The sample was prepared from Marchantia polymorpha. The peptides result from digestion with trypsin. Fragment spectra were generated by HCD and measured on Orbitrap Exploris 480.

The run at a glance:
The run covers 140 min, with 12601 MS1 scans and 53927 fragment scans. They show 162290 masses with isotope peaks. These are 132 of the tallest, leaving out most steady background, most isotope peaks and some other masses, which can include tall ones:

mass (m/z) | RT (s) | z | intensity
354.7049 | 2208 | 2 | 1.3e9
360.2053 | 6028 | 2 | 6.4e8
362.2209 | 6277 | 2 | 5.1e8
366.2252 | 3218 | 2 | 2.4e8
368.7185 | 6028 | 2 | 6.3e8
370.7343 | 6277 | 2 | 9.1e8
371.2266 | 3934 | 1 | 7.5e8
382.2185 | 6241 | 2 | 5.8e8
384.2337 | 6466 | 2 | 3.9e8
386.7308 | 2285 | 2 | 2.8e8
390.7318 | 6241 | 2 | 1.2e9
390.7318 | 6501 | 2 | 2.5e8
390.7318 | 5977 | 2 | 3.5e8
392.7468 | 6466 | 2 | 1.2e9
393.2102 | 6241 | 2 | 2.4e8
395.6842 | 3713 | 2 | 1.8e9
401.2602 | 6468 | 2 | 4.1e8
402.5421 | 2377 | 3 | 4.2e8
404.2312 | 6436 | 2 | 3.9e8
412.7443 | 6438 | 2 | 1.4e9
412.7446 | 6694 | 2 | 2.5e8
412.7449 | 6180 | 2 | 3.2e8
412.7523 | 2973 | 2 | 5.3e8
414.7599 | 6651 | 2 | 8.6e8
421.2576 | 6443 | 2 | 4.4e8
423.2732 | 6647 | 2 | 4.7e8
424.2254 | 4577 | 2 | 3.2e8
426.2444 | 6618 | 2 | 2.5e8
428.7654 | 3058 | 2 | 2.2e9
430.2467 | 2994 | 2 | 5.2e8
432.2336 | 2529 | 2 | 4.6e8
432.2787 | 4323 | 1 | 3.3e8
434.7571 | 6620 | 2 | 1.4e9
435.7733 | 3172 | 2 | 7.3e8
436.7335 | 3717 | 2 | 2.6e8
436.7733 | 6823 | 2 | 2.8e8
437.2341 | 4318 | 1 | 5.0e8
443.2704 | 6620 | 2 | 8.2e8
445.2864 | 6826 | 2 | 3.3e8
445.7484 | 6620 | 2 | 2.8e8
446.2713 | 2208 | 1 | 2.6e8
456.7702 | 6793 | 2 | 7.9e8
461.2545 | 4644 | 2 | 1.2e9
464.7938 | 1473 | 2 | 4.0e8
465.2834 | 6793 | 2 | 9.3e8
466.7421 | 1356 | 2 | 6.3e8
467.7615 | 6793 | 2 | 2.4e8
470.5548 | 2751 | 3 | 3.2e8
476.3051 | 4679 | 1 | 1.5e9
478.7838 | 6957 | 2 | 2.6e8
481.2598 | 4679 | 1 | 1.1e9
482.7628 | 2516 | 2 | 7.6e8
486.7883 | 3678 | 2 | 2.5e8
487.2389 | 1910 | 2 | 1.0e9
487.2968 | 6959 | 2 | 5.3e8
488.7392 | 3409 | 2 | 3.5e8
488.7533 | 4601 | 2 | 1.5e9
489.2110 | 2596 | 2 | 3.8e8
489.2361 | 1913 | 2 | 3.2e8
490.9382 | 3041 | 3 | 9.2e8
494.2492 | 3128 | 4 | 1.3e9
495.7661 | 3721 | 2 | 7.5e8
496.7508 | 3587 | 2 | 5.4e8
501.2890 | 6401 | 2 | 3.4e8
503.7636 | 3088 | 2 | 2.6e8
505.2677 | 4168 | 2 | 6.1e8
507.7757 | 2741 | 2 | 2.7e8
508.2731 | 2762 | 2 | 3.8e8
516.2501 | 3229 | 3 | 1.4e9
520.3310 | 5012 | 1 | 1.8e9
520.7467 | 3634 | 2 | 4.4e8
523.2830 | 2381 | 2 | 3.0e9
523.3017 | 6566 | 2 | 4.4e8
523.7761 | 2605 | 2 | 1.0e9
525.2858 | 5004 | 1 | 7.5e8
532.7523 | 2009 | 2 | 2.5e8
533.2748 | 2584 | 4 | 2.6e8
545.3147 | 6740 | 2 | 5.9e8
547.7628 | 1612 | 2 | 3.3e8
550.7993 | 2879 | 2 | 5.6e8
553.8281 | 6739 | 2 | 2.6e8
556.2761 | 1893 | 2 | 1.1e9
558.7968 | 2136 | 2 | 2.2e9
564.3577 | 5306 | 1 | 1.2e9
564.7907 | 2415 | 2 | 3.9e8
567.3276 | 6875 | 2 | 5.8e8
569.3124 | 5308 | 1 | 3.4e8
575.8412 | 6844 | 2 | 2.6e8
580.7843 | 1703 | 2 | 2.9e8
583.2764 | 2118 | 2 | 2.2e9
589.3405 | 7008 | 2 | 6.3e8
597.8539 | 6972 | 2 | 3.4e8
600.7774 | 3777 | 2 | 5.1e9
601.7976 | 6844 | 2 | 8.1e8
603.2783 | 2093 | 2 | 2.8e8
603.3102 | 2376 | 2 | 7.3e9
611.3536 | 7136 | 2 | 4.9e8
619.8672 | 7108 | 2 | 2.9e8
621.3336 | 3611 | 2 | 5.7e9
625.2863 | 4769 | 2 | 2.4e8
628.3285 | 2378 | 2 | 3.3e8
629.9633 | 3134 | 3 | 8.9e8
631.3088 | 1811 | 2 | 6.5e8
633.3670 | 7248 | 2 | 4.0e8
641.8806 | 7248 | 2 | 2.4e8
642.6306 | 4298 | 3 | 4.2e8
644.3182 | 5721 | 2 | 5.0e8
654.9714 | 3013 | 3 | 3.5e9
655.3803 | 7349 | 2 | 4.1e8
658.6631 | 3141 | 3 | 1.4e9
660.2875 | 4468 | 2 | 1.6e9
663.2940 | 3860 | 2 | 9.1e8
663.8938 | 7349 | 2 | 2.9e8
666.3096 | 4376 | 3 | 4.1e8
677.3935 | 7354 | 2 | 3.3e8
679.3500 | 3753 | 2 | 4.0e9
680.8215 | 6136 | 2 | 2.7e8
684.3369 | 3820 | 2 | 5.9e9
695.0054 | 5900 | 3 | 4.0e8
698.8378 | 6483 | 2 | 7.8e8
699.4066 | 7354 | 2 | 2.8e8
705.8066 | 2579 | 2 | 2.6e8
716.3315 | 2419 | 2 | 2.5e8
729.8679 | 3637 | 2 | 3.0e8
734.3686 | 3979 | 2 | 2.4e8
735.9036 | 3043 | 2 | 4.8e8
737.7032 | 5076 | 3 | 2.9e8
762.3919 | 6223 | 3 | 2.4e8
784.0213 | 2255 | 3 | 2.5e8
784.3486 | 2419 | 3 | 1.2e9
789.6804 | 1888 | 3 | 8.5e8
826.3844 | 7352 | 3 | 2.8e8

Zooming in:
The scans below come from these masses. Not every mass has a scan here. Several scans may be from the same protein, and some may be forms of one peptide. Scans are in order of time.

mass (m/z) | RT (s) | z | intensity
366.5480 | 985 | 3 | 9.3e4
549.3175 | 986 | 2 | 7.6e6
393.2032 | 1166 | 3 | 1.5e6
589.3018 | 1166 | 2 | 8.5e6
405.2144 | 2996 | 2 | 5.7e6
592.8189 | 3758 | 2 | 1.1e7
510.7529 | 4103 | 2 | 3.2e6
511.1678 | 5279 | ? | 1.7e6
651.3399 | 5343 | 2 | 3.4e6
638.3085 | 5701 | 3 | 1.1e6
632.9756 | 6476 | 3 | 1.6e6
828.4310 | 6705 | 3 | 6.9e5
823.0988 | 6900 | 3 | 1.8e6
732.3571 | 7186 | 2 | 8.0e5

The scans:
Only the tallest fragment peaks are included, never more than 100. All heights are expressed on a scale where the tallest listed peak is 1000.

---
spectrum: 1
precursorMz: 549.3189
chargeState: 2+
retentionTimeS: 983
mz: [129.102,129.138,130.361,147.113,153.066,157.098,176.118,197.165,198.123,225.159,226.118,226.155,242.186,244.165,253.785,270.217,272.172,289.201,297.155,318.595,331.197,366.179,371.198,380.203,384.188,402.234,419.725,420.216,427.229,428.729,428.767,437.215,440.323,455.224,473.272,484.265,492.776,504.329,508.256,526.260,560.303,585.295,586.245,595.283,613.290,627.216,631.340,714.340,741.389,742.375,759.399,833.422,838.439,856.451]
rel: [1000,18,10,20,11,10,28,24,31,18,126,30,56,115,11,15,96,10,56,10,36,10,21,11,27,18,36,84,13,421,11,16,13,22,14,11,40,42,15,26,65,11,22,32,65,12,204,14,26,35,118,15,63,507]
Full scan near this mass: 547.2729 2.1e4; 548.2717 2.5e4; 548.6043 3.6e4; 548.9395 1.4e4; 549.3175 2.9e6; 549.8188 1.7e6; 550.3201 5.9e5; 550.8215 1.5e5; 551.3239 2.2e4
Peaks accounted for: 147.113 is y1, 244.165 is y2, 331.197 is y3, 402.234 is y4, 473.272 is y5, 560.303 is y6, 631.340 is y7, 759.399 is y8, 380.203 is y8^2+, 856.451 is y9, 428.729 is y9^2+, 492.776 is y10^2+, 242.186 is b2, 129.102 is y1-H2O, 226.155 is y2-H2O, 741.389 is y8-H2O, 742.375 is y8-NH3, 371.198 is y8-H2O^2+, 838.439 is y9-H2O, 419.725 is y9-H2O^2+, 420.216 is y9-NH3^2+, 484.265 is y10-NH3^2+, 225.159 is b2-NH3, 198.123 is internal-PQ-CO, 226.118 is internal-PQ, 297.155 is internal-PQA, 384.188 is internal-PQAS, 455.224 is internal-PQASA, 526.260 is internal-PQASAA
Top candidate: LKPQASAASPK
Posterior probability: 99%
Also possible: -
From: Uncharacterized protein (AXG93_1054s1230, A0A176WMH4)

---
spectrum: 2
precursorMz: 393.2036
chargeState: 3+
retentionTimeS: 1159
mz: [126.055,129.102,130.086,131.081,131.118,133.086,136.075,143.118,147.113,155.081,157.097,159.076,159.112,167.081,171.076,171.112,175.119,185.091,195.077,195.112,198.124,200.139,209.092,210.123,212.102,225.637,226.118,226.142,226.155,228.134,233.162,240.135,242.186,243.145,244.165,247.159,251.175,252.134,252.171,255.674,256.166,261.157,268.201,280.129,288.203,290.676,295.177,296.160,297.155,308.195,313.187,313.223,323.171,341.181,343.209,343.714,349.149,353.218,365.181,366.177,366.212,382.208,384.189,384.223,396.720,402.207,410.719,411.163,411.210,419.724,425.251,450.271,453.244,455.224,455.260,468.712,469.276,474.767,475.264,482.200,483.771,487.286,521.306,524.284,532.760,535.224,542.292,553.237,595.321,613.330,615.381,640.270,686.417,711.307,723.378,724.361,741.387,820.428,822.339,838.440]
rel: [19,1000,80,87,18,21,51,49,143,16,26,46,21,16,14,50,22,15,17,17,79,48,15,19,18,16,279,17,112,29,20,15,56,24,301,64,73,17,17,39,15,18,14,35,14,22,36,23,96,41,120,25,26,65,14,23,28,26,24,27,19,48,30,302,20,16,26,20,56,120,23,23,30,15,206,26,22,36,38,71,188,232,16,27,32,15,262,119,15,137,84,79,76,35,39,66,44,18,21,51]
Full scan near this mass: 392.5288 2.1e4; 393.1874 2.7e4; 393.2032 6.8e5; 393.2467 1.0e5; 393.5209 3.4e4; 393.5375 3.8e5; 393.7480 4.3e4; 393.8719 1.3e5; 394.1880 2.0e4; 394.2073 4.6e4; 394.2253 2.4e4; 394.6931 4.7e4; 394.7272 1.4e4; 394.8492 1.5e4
Relative to scan 1, the neutral mass is about 79.97 Da heavier. The peaks in common include scan 1's b2, y1 and y2. Moved by the same mass: scan 1's y3 to 411.163, y4 to 482.200, y5 to 553.237, y6 to 640.270, y7 to 711.307.
Peaks accounted for: 147.113 is y1, 244.165 is y2, 411.163 is y3, 482.200 is y4, 553.237 is y5, 640.270 is y6, 711.307 is y7, 468.712 is y9^2+, 532.760 is y10^2+, 242.186 is b2, 313.187 is b6^2+, 384.223 is b8^2+, 129.102 is y1-H2O, 130.086 is y1-NH3, 226.155 is y2-H2O, 157.097 is y3-H3PO4^2+, 455.260 is y5-H3PO4, 535.224 is y5-H2O, 228.134 is y5-H3PO4^2+, 542.292 is y6-H3PO4, 613.330 is y7-H3PO4, 741.387 is y8-H3PO4, 822.339 is y8-NH3, 838.440 is y9-H3PO4, 419.724 is y9-H3PO4^2+, 483.771 is y10-H3PO4^2+, 450.271 is b4-NH3, 225.637 is b4-NH3^2+, 521.306 is b5-NH3, 261.157 is b5-NH3^2+, 131.081 is internal-AS-CO, 159.076 is internal-AS, 198.124 is internal-PQ-CO, 226.118 is internal-PQ, 297.155 is internal-PQA, 384.189 is internal-PQAS, 425.251 is internal-KPQA, 455.224 is internal-PQASA
Top candidate: LKPQASAAS[Phospho]PK
Posterior probability: 95%
Also possible: -
From: Uncharacterized protein (AXG93_1054s1230, A0A176WMH4)

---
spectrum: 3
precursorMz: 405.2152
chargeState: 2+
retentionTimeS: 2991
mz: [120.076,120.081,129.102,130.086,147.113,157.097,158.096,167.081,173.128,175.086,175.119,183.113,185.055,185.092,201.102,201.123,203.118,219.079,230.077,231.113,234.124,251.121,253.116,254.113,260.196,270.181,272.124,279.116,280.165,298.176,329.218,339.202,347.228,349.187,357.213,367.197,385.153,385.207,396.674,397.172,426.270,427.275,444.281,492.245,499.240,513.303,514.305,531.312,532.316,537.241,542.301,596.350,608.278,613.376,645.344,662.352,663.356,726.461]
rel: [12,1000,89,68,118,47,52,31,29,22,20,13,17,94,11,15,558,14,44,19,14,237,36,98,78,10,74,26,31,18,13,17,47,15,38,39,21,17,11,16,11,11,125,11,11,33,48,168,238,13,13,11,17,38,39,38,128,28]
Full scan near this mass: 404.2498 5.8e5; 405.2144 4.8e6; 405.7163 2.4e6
Peaks accounted for: 147.113 is y1, 260.196 is y2, 347.228 is y3, 444.281 is y4, 531.312 is y5, 662.352 is y6, 279.116 is b2, 129.102 is y1-H2O, 130.086 is y1-NH3, 329.218 is y3-H2O, 426.270 is y4-H2O, 513.303 is y5-H2O, 251.121 is a2, 157.097 is internal-SP-CO, 167.081 is internal-SP-H2O, 173.128 is internal-SI-CO, 183.113 is internal-SI-H2O, 185.092 is internal-SP, 201.123 is internal-SI, 219.079 is internal-MS, 254.113 is internal-SPS-H2O, 272.124 is internal-SPS, 280.165 is internal-PSI-H2O, 298.176 is internal-PSI, 385.207 is internal-SPSI, 120.081 is immonium F
Top candidate: FMSPSIK
Posterior probability: 99%
Also possible: -
From: Uncharacterized protein (AXG93_1054s1230, A0A176WMH4)

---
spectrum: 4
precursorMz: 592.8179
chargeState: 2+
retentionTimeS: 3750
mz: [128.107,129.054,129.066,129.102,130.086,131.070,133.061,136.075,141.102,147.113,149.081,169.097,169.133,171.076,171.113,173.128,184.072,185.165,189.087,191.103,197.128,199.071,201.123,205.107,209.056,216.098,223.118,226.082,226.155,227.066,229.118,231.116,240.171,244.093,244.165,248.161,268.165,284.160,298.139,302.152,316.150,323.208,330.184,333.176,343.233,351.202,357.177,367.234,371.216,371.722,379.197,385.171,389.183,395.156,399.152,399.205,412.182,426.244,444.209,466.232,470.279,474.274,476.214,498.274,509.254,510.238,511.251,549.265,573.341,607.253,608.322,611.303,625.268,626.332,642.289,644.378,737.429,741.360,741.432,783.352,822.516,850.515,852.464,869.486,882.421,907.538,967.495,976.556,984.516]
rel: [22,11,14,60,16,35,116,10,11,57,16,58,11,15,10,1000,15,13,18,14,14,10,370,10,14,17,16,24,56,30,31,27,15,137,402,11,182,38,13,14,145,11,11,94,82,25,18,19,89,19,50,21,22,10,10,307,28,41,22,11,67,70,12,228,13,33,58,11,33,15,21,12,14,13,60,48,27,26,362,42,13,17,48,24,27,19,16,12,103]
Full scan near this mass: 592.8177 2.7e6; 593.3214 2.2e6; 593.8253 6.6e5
Peaks accounted for: 147.113 is y1, 244.165 is y2, 343.233 is y3, 474.274 is y4, 573.341 is y5, 644.378 is y6, 741.432 is y7, 371.216 is y7^2+, 869.486 is y8, 984.516 is y9, 201.123 is b2, 316.150 is b3, 444.209 is b4, 129.102 is y1-H2O, 130.086 is y1-NH3, 226.155 is y2-H2O, 852.464 is y8-NH3, 967.495 is y9-NH3, 298.139 is b3-H2O, 173.128 is a2, 141.102 is internal-PA-CO, 169.097 is internal-PA, 169.133 is internal-VP-CO, 171.113 is internal-AV, 197.128 is internal-VP, 216.098 is internal-DQ-CO, 229.118 is internal-LD, 231.116 is internal-VM, 244.093 is internal-DQ, 268.165 is internal-PAV, 302.152 is internal-AVM, 330.184 is internal-VMV, 357.177 is internal-LDQ, 399.205 is internal-PAVM, 412.182 is internal-DQPA, 498.274 is internal-PAVMV
Top candidate: SLDQPAVMVPK
Posterior probability: 99%
Also possible: -
From: Uncharacterized protein (AXG93_1054s1230, A0A176WMH4)

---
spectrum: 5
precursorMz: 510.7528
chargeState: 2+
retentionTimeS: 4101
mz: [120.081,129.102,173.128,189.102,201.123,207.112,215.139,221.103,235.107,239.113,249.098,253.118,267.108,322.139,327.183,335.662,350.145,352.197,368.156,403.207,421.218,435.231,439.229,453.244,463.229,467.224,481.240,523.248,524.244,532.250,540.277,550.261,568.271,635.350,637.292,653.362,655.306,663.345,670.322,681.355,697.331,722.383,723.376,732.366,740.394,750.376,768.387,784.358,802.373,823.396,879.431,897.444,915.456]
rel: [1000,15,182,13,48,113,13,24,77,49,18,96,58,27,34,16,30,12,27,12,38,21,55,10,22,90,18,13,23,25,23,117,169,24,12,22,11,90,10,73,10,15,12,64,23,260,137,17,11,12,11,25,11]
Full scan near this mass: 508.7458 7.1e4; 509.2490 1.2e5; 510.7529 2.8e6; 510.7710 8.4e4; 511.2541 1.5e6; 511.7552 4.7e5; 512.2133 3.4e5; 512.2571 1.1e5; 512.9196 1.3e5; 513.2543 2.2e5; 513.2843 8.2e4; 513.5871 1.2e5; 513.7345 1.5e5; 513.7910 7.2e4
Peaks accounted for: 253.118 is y2, 201.123 is b2, 467.224 is b4, 568.271 is b5, 681.355 is b6, 768.387 is b7, 915.456 is b8, 235.107 is y2-H2O, 322.139 is y3-H2O, 802.373 is y7-H2O, 550.261 is b5-H2O, 663.345 is b6-H2O, 750.376 is b7-H2O, 897.444 is b8-H2O, 173.128 is a2, 439.229 is a4, 540.277 is a5, 653.362 is a6, 740.394 is a7, 215.139 is internal-TL, 221.103 is internal-HT-H2O, 239.113 is internal-HT, 249.098 is internal-EH-H2O, 267.108 is internal-EH, 350.145 is internal-EHT-H2O, 352.197 is internal-HTL, 368.156 is internal-EHT, 481.240 is internal-LEHT, 120.081 is immonium F
Top candidate: SLEHTLSFS
Posterior probability: 99%
Also possible: -
From: Uncharacterized protein (AXG93_1054s1230, A0A176WMH4)

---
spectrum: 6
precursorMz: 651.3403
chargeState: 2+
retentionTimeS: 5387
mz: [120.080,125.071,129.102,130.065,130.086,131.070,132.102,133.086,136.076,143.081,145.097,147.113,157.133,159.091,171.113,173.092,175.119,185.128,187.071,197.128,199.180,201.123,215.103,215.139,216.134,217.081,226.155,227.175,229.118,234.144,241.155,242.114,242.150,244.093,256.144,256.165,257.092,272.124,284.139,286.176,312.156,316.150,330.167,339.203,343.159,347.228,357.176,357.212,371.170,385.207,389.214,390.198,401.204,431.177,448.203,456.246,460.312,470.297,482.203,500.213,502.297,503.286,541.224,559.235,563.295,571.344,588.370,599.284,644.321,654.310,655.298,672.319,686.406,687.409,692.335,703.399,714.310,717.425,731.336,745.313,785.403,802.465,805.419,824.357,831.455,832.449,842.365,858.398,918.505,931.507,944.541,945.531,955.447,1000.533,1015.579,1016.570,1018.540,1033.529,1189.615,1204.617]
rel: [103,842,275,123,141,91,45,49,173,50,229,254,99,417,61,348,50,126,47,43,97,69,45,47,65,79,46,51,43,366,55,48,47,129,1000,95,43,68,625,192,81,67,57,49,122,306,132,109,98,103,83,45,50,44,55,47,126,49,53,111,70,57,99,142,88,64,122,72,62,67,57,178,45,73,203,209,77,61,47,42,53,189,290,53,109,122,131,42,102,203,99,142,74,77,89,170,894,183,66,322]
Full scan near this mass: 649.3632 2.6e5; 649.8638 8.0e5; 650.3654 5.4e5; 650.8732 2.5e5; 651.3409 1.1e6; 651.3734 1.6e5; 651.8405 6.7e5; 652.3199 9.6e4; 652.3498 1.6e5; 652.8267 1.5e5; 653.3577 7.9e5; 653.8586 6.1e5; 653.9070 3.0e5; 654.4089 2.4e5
Peaks accounted for: 147.113 is y1, 234.144 is y2, 347.228 is y3, 460.312 is y4, 588.370 is y5, 703.399 is y6, 802.465 is y7, 931.507 is y8, 1018.540 is y9, 1204.617 is y10, 284.139 is b2, 371.170 is b3, 500.213 is b4, 599.284 is b5, 714.310 is b6, 842.365 is b7, 955.447 is b8, 129.102 is y1-H2O, 130.086 is y1-NH3, 216.134 is y2-H2O, 571.344 is y5-NH3, 286.176 is y5-NH3^2+, 1000.533 is y9-H2O, 482.203 is b4-H2O, 824.357 is b7-H2O, 256.144 is a2, 199.180 is internal-IL-CO, 201.123 is internal-LS, 215.103 is internal-VD, 217.081 is internal-SE, 227.175 is internal-IL, 229.118 is internal-EV, 242.150 is internal-QI, 244.093 is internal-DQ, 316.150 is internal-SEV, 343.159 is internal-VDQ, 357.176 is internal-DQI, 431.177 is internal-SEVD, 456.246 is internal-VDQI, 159.091 is immonium W
Top candidate: PWSEVDQILSK
Posterior probability: 99%
Also possible: -
From: Uncharacterized protein (AXG93_1054s1230, A0A176WMH4)

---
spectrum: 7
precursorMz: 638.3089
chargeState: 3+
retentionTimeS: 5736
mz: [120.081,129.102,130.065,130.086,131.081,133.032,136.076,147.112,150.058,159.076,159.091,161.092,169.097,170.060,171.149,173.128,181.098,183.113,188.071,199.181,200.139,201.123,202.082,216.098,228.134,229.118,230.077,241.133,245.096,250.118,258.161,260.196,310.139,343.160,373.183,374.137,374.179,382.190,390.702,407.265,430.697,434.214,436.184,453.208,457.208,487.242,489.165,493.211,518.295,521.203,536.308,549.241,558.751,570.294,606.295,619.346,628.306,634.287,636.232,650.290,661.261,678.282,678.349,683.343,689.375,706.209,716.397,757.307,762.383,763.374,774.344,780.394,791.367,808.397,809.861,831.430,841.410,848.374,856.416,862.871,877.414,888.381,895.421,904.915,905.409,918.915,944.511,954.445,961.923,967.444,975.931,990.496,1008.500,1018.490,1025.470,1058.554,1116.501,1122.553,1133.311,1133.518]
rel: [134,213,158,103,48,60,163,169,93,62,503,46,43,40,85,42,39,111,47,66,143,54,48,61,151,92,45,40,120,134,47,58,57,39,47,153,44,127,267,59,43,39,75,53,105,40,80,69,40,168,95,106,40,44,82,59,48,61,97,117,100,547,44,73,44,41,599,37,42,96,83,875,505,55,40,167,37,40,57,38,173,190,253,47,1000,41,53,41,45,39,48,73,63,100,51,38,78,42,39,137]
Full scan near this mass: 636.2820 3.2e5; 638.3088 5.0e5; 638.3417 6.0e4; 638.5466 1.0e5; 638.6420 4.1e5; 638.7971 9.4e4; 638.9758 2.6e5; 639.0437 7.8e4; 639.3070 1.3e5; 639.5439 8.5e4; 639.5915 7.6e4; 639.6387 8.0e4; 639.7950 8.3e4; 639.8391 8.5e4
Peaks accounted for: 147.112 is y1, 260.196 is y2, 407.265 is y3, 536.308 is y4, 683.343 is y5, 780.394 is y6, 390.702 is y6^2+, 895.421 is y7, 1008.500 is y8, 1122.553 is y9, 434.214 is b3, 549.241 is b4, 678.282 is b5, 791.367 is b6, 905.409 is b7, 453.208 is b7^2+, 1018.490 is b8, 1133.518 is b9, 129.102 is y1-H2O, 130.086 is y1-NH3, 518.295 is y4-H2O, 619.346 is y5-CH4SO, 716.397 is y6-CH4SO, 762.383 is y6-H2O, 763.374 is y6-NH3, 382.190 is y6-NH3^2+, 877.414 is y7-H2O, 944.511 is y8-CH4SO, 990.496 is y8-H2O, 1058.554 is y9-CH4SO, 661.261 is b5-NH3, 774.344 is b6-NH3, 888.381 is b7-NH3, 1116.501 is b9-NH3, 558.751 is b9-NH3^2+, 250.118 is a2, 650.290 is a5, 200.139 is internal-LN-CO, 201.123 is internal-ID-CO, 228.134 is internal-LN, 229.118 is internal-ID, 245.096 is internal-PM[Oxidation], 343.160 is internal-NID, 374.137 is internal-PM[Oxidation]E, 489.165 is internal-DPM[Oxidation]E, 521.203 is internal-PM[Oxidation]EF, 634.287 is internal-PM[Oxidation]EFI, 120.081 is immonium F, 136.076 is immonium Y
Top candidate: NYRDELNIDPM[Oxidation]EFIK
Posterior probability: 99%
Also possible: -
From: Uncharacterized protein (AXG93_1054s1230, A0A176WMH4)

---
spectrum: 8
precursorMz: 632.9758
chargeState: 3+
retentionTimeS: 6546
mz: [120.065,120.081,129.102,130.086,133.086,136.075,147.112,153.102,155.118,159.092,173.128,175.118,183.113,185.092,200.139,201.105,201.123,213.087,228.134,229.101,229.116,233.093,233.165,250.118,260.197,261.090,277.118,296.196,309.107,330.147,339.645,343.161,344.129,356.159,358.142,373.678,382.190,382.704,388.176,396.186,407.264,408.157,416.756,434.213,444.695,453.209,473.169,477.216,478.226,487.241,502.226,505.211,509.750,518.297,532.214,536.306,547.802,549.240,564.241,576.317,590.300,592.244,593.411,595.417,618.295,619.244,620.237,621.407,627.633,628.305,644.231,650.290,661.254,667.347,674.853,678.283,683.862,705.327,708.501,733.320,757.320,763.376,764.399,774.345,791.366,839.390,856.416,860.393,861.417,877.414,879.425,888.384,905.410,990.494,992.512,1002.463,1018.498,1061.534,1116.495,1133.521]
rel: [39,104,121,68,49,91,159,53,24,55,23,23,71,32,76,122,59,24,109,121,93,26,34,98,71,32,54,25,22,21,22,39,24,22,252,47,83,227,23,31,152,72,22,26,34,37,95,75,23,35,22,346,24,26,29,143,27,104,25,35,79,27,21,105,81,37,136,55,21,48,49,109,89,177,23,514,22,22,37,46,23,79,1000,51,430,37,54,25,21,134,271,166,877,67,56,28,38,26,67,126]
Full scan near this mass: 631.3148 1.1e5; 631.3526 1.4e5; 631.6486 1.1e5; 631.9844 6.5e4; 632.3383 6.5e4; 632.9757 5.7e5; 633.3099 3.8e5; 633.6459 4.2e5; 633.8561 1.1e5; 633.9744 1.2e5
Relative to scan 7, this peptide measures about 16.00 Da lighter. Recurring here: scan 7's b7, b7^2+, b8, b9, y1, y2, y3 and y4. Moved by the same mass, divided by the ion's charge: that scan's y5 to 667.347, y6 to 764.399, y6^2+ to 382.704, y7 to 879.425, y8 to 992.512.
Peaks accounted for: 147.112 is y1, 260.197 is y2, 407.264 is y3, 536.306 is y4, 667.347 is y5, 764.399 is y6, 382.704 is y6^2+, 879.425 is y7, 992.512 is y8, 434.213 is b3, 549.240 is b4, 678.283 is b5, 339.645 is b5^2+, 791.366 is b6, 396.186 is b6^2+, 905.410 is b7, 453.209 is b7^2+, 1018.498 is b8, 509.750 is b8^2+, 1133.521 is b9, 129.102 is y1-H2O, 130.086 is y1-NH3, 518.297 is y4-H2O, 861.417 is y7-H2O, 532.214 is b4-NH3, 661.254 is b5-NH3, 774.345 is b6-NH3, 888.384 is b7-NH3, 444.695 is b7-NH3^2+, 1116.495 is b9-NH3, 250.118 is a2, 650.290 is a5, 763.376 is a6, 877.414 is a7, 990.494 is a8, 185.092 is internal-DP-CO, 200.139 is internal-LN-CO, 201.105 is internal-PM-CO, 201.123 is internal-ID-CO, 213.087 is internal-DP, 228.134 is internal-LN, 229.101 is internal-PM, 229.116 is internal-ID, 233.093 is internal-ME-CO, 261.090 is internal-ME, 277.118 is internal-EF, 343.161 is internal-NID, 344.129 is internal-DPM, 358.142 is internal-PME, 408.157 is internal-MEF, 473.169 is internal-DPME, 505.211 is internal-PMEF, 564.241 is internal-YRDE, 618.295 is internal-PMEFI, 120.081 is immonium F, 136.075 is immonium Y
Top candidate: NYRDELNIDPMEFIK
Posterior probability: 99%
Also possible: -
From: Uncharacterized protein (AXG93_1054s1230, A0A176WMH4)

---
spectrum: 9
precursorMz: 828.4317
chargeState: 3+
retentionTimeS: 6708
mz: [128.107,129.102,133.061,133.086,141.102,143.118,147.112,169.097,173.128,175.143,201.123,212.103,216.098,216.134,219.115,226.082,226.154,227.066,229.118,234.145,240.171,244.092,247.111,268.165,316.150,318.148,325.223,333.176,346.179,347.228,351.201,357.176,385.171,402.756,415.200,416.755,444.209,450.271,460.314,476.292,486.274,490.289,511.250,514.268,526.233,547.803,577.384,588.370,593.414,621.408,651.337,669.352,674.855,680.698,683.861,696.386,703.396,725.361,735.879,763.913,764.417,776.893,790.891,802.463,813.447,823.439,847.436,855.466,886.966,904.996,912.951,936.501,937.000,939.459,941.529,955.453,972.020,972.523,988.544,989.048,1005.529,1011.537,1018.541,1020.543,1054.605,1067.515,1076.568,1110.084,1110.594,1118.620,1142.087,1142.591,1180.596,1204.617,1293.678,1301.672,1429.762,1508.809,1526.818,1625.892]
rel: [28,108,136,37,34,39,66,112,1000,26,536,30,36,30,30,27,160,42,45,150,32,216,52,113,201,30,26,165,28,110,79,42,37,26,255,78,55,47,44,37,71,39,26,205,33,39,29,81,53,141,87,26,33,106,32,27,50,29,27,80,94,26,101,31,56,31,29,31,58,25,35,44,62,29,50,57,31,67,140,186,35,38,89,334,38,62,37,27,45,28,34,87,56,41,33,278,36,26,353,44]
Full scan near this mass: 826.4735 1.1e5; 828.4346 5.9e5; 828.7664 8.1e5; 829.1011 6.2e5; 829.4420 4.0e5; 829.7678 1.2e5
Relative to scan 6, the neutral mass is about 1181.61 Da heavier. Shared peaks include that scan's y2, y3, y4, y5, y6, y7, y9 and y10.
Peaks accounted for: 147.112 is y1, 234.145 is y2, 347.228 is y3, 460.314 is y4, 588.370 is y5, 703.396 is y6, 802.463 is y7, 1018.541 is y9, 1204.617 is y10, 1301.672 is y11, 651.337 is y11^2+, 1429.762 is y12, 1526.818 is y13, 763.913 is y13^2+, 1625.892 is y14, 813.447 is y14^2+, 886.966 is y15^2+, 936.501 is y16^2+, 972.020 is y17^2+, 1020.543 is y18^2+, 1142.087 is y20^2+, 201.123 is b2, 316.150 is b3, 444.209 is b4, 776.893 is b14^2+, 129.102 is y1-H2O, 216.134 is y2-H2O, 1508.809 is y13-H2O, 988.544 is y18-CH4SO^2+, 1011.537 is y18-H2O^2+, 1110.084 is y20-CH4SO^2+, 939.459 is b9-H2O, 1118.620 is b11-CH4SO, 173.128 is a2, 141.102 is internal-PA-CO, 169.097 is internal-PA, 216.098 is internal-DQ-CO, 219.115 is internal-VM[Oxidation]-CO, 226.154 is internal-PK, 229.118 is internal-LD, 244.092 is internal-DQ, 247.111 is internal-VM[Oxidation], 268.165 is internal-PAV, 318.148 is internal-AVM[Oxidation], 325.223 is internal-VPK, 346.179 is internal-VM[Oxidation]V, 357.176 is internal-LDQ, 415.200 is internal-PAVM[Oxidation], 514.268 is internal-PAVM[Oxidation]V, 725.361 is internal-PKPWSE, 764.417 is y13^2+ isotope, 937.000 is y16^2+ isotope, 972.523 is y17^2+ isotope, 989.048 is y18-CH4SO^2+ isotope, 1110.594 is y20-CH4SO^2+ isotope, 1142.591 is y20^2+ isotope
Top candidate: SLDQPAVM[Oxidation]VPKPWSEVDQILSK
Posterior probability: 99%
Also possible: -
From: Uncharacterized protein (AXG93_1054s1230, A0A176WMH4)

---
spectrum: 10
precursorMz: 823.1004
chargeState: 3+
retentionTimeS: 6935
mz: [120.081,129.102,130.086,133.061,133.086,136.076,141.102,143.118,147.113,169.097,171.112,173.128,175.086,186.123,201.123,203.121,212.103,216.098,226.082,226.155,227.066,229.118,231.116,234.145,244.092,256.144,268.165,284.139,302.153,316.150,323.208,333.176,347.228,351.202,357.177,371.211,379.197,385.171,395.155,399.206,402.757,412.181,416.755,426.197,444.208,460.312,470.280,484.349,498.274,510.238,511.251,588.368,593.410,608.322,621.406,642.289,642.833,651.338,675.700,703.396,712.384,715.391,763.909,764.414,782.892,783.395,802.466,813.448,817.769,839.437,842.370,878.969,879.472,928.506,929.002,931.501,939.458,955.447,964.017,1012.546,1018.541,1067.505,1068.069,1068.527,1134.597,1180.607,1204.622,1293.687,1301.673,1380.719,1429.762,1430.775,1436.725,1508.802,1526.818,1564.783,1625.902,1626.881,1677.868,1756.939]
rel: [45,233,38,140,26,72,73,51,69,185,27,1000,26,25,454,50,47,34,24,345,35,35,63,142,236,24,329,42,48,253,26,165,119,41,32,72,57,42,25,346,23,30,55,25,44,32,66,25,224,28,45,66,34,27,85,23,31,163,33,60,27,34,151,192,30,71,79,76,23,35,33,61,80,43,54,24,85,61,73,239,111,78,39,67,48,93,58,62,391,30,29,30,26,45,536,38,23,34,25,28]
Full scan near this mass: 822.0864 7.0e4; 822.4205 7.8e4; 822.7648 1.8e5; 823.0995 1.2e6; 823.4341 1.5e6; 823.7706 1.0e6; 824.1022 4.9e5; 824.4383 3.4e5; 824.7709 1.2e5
Compared with scan 9, the neutral mass is about 15.99 Da lighter. Shared peaks include that scan's y10, y11, y11^2+, y12, y13, y13^2+, y14 and y14^2+. Moved by the same mass, divided by the ion's charge: scan 9's y15^2+ to 878.969, y16^2+ to 928.506, y17^2+ to 964.017, y18^2+ to 1012.546.
Peaks accounted for: 147.113 is y1, 234.145 is y2, 347.228 is y3, 460.312 is y4, 588.368 is y5, 703.396 is y6, 802.466 is y7, 931.501 is y8, 1018.541 is y9, 1204.622 is y10, 1301.673 is y11, 651.338 is y11^2+, 1429.762 is y12, 715.391 is y12^2+, 1526.818 is y13, 763.909 is y13^2+, 1625.902 is y14, 813.448 is y14^2+, 1756.939 is y15, 878.969 is y15^2+, 928.506 is y16^2+, 964.017 is y17^2+, 1012.546 is y18^2+, 201.123 is b2, 316.150 is b3, 444.208 is b4, 129.102 is y1-H2O, 130.086 is y1-NH3, 642.833 is y11-NH3^2+, 1508.802 is y13-H2O, 1068.069 is y19-NH3^2+, 426.197 is b4-H2O, 173.128 is a2, 141.102 is internal-PA-CO, 143.118 is internal-AV-CO, 169.097 is internal-PA, 171.112 is internal-AV, 203.121 is internal-VM-CO, 216.098 is internal-DQ-CO, 226.155 is internal-PK, 229.118 is internal-LD, 231.116 is internal-VM, 244.092 is internal-DQ, 256.144 is internal-PW-CO, 268.165 is internal-PAV, 284.139 is internal-PW, 302.153 is internal-AVM, 323.208 is internal-PKP, 357.177 is internal-LDQ, 399.206 is internal-PAVM, 412.181 is internal-DQPA, 498.274 is internal-PAVMV, 764.414 is y13^2+ isotope, 879.472 is y15^2+ isotope, 929.002 is y16^2+ isotope, 1430.775 is y12 isotope
Top candidate: SLDQPAVMVPKPWSEVDQILSK
Posterior probability: 99%
Also possible: -
From: Uncharacterized protein (AXG93_1054s1230, A0A176WMH4)

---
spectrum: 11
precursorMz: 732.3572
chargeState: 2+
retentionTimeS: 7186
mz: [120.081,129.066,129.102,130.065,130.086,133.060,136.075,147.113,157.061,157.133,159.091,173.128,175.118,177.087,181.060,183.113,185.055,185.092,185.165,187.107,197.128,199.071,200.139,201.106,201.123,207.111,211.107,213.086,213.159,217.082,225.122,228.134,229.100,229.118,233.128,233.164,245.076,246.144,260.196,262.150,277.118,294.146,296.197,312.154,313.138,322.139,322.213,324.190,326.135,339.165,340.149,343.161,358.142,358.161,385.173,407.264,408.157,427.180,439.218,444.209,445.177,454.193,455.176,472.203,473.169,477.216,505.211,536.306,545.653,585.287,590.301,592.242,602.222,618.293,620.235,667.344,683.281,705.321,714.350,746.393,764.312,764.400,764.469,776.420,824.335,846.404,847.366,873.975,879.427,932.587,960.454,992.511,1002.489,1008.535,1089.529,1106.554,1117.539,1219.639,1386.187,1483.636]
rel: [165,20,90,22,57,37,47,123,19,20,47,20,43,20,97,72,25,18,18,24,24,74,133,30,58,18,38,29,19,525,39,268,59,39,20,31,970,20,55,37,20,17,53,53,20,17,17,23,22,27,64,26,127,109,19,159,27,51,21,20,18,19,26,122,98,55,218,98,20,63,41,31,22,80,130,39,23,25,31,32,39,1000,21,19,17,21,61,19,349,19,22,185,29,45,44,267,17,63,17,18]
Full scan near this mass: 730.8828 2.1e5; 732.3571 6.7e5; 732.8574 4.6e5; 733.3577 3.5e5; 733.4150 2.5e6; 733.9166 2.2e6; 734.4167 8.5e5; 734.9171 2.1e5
Compared with scan 8, this peptide measures about 433.21 Da lighter. Shared peaks include scan 8's y1, y2, y3, y4, y5, y6, y7 and y8. Shifted by that mass: scan 8's b5 to 245.076 (b2 here), b6 to 358.161 (b3 here), b7 to 472.203 (b4 here), b8 to 585.287 (b5 here).
Peaks accounted for: 147.113 is y1, 260.196 is y2, 407.264 is y3, 536.306 is y4, 667.344 is y5, 764.400 is y6, 879.427 is y7, 992.511 is y8, 1106.554 is y9, 1219.639 is y10, 245.076 is b2, 358.161 is b3, 472.203 is b4, 585.287 is b5, 129.102 is y1-H2O, 130.086 is y1-NH3, 746.393 is y6-H2O, 1089.529 is y9-NH3, 340.149 is b3-H2O, 454.193 is b4-H2O, 455.176 is b4-NH3, 683.281 is b6-NH3, 217.082 is a2, 444.209 is a4, 185.092 is internal-DP-CO, 200.139 is internal-LN-CO, 201.106 is internal-PM-CO, 201.123 is internal-ID-CO, 213.086 is internal-DP, 228.134 is internal-LN, 229.100 is internal-PM, 229.118 is internal-ID, 277.118 is internal-EF, 343.161 is internal-NID, 358.142 is internal-PME, 408.157 is internal-MEF, 473.169 is internal-DPME, 505.211 is internal-PMEF, 618.293 is internal-PMEFI, 120.081 is immonium F
Top candidate: DELNIDPMEFIK
Posterior probability: 99%
Also possible: -
From: Uncharacterized protein (AXG93_1054s1230, A0A176WMH4)

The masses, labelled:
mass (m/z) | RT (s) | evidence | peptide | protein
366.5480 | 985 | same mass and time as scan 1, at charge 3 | LKPQASAASPK | Uncharacterized protein (A0A176WMH4)
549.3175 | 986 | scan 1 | LKPQASAASPK | Uncharacterized protein (A0A176WMH4)
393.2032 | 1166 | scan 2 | LKPQASAAS[Phospho]PK | Uncharacterized protein (A0A176WMH4)
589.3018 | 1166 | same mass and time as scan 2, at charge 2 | LKPQASAAS[Phospho]PK | Uncharacterized protein (A0A176WMH4)
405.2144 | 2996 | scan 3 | FMSPSIK | Uncharacterized protein (A0A176WMH4)
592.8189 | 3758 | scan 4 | SLDQPAVMVPK | Uncharacterized protein (A0A176WMH4)
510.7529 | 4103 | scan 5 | SLEHTLSFS | Uncharacterized protein (A0A176WMH4)
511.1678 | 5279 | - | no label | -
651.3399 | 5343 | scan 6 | PWSEVDQILSK | Uncharacterized protein (A0A176WMH4)
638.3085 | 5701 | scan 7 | NYRDELNIDPM[Oxidation]EFIK | Uncharacterized protein (A0A176WMH4)
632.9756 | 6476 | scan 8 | NYRDELNIDPMEFIK | Uncharacterized protein (A0A176WMH4)
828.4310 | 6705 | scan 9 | SLDQPAVM[Oxidation]VPKPWSEVDQILSK | Uncharacterized protein (A0A176WMH4)
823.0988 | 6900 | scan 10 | SLDQPAVMVPKPWSEVDQILSK | Uncharacterized protein (A0A176WMH4)
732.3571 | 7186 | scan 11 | DELNIDPMEFIK | Uncharacterized protein (A0A176WMH4)

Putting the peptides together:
- Scans 1, 2, 3, 4, 5, 6, 7, 8, 9, 10 and 11: 8 peptides of Uncharacterized protein (AXG93_1054s1230, A0A176WMH4). These scans cover residues 74-106, 110-116, 157-171 and 182-190 of its 320 residues.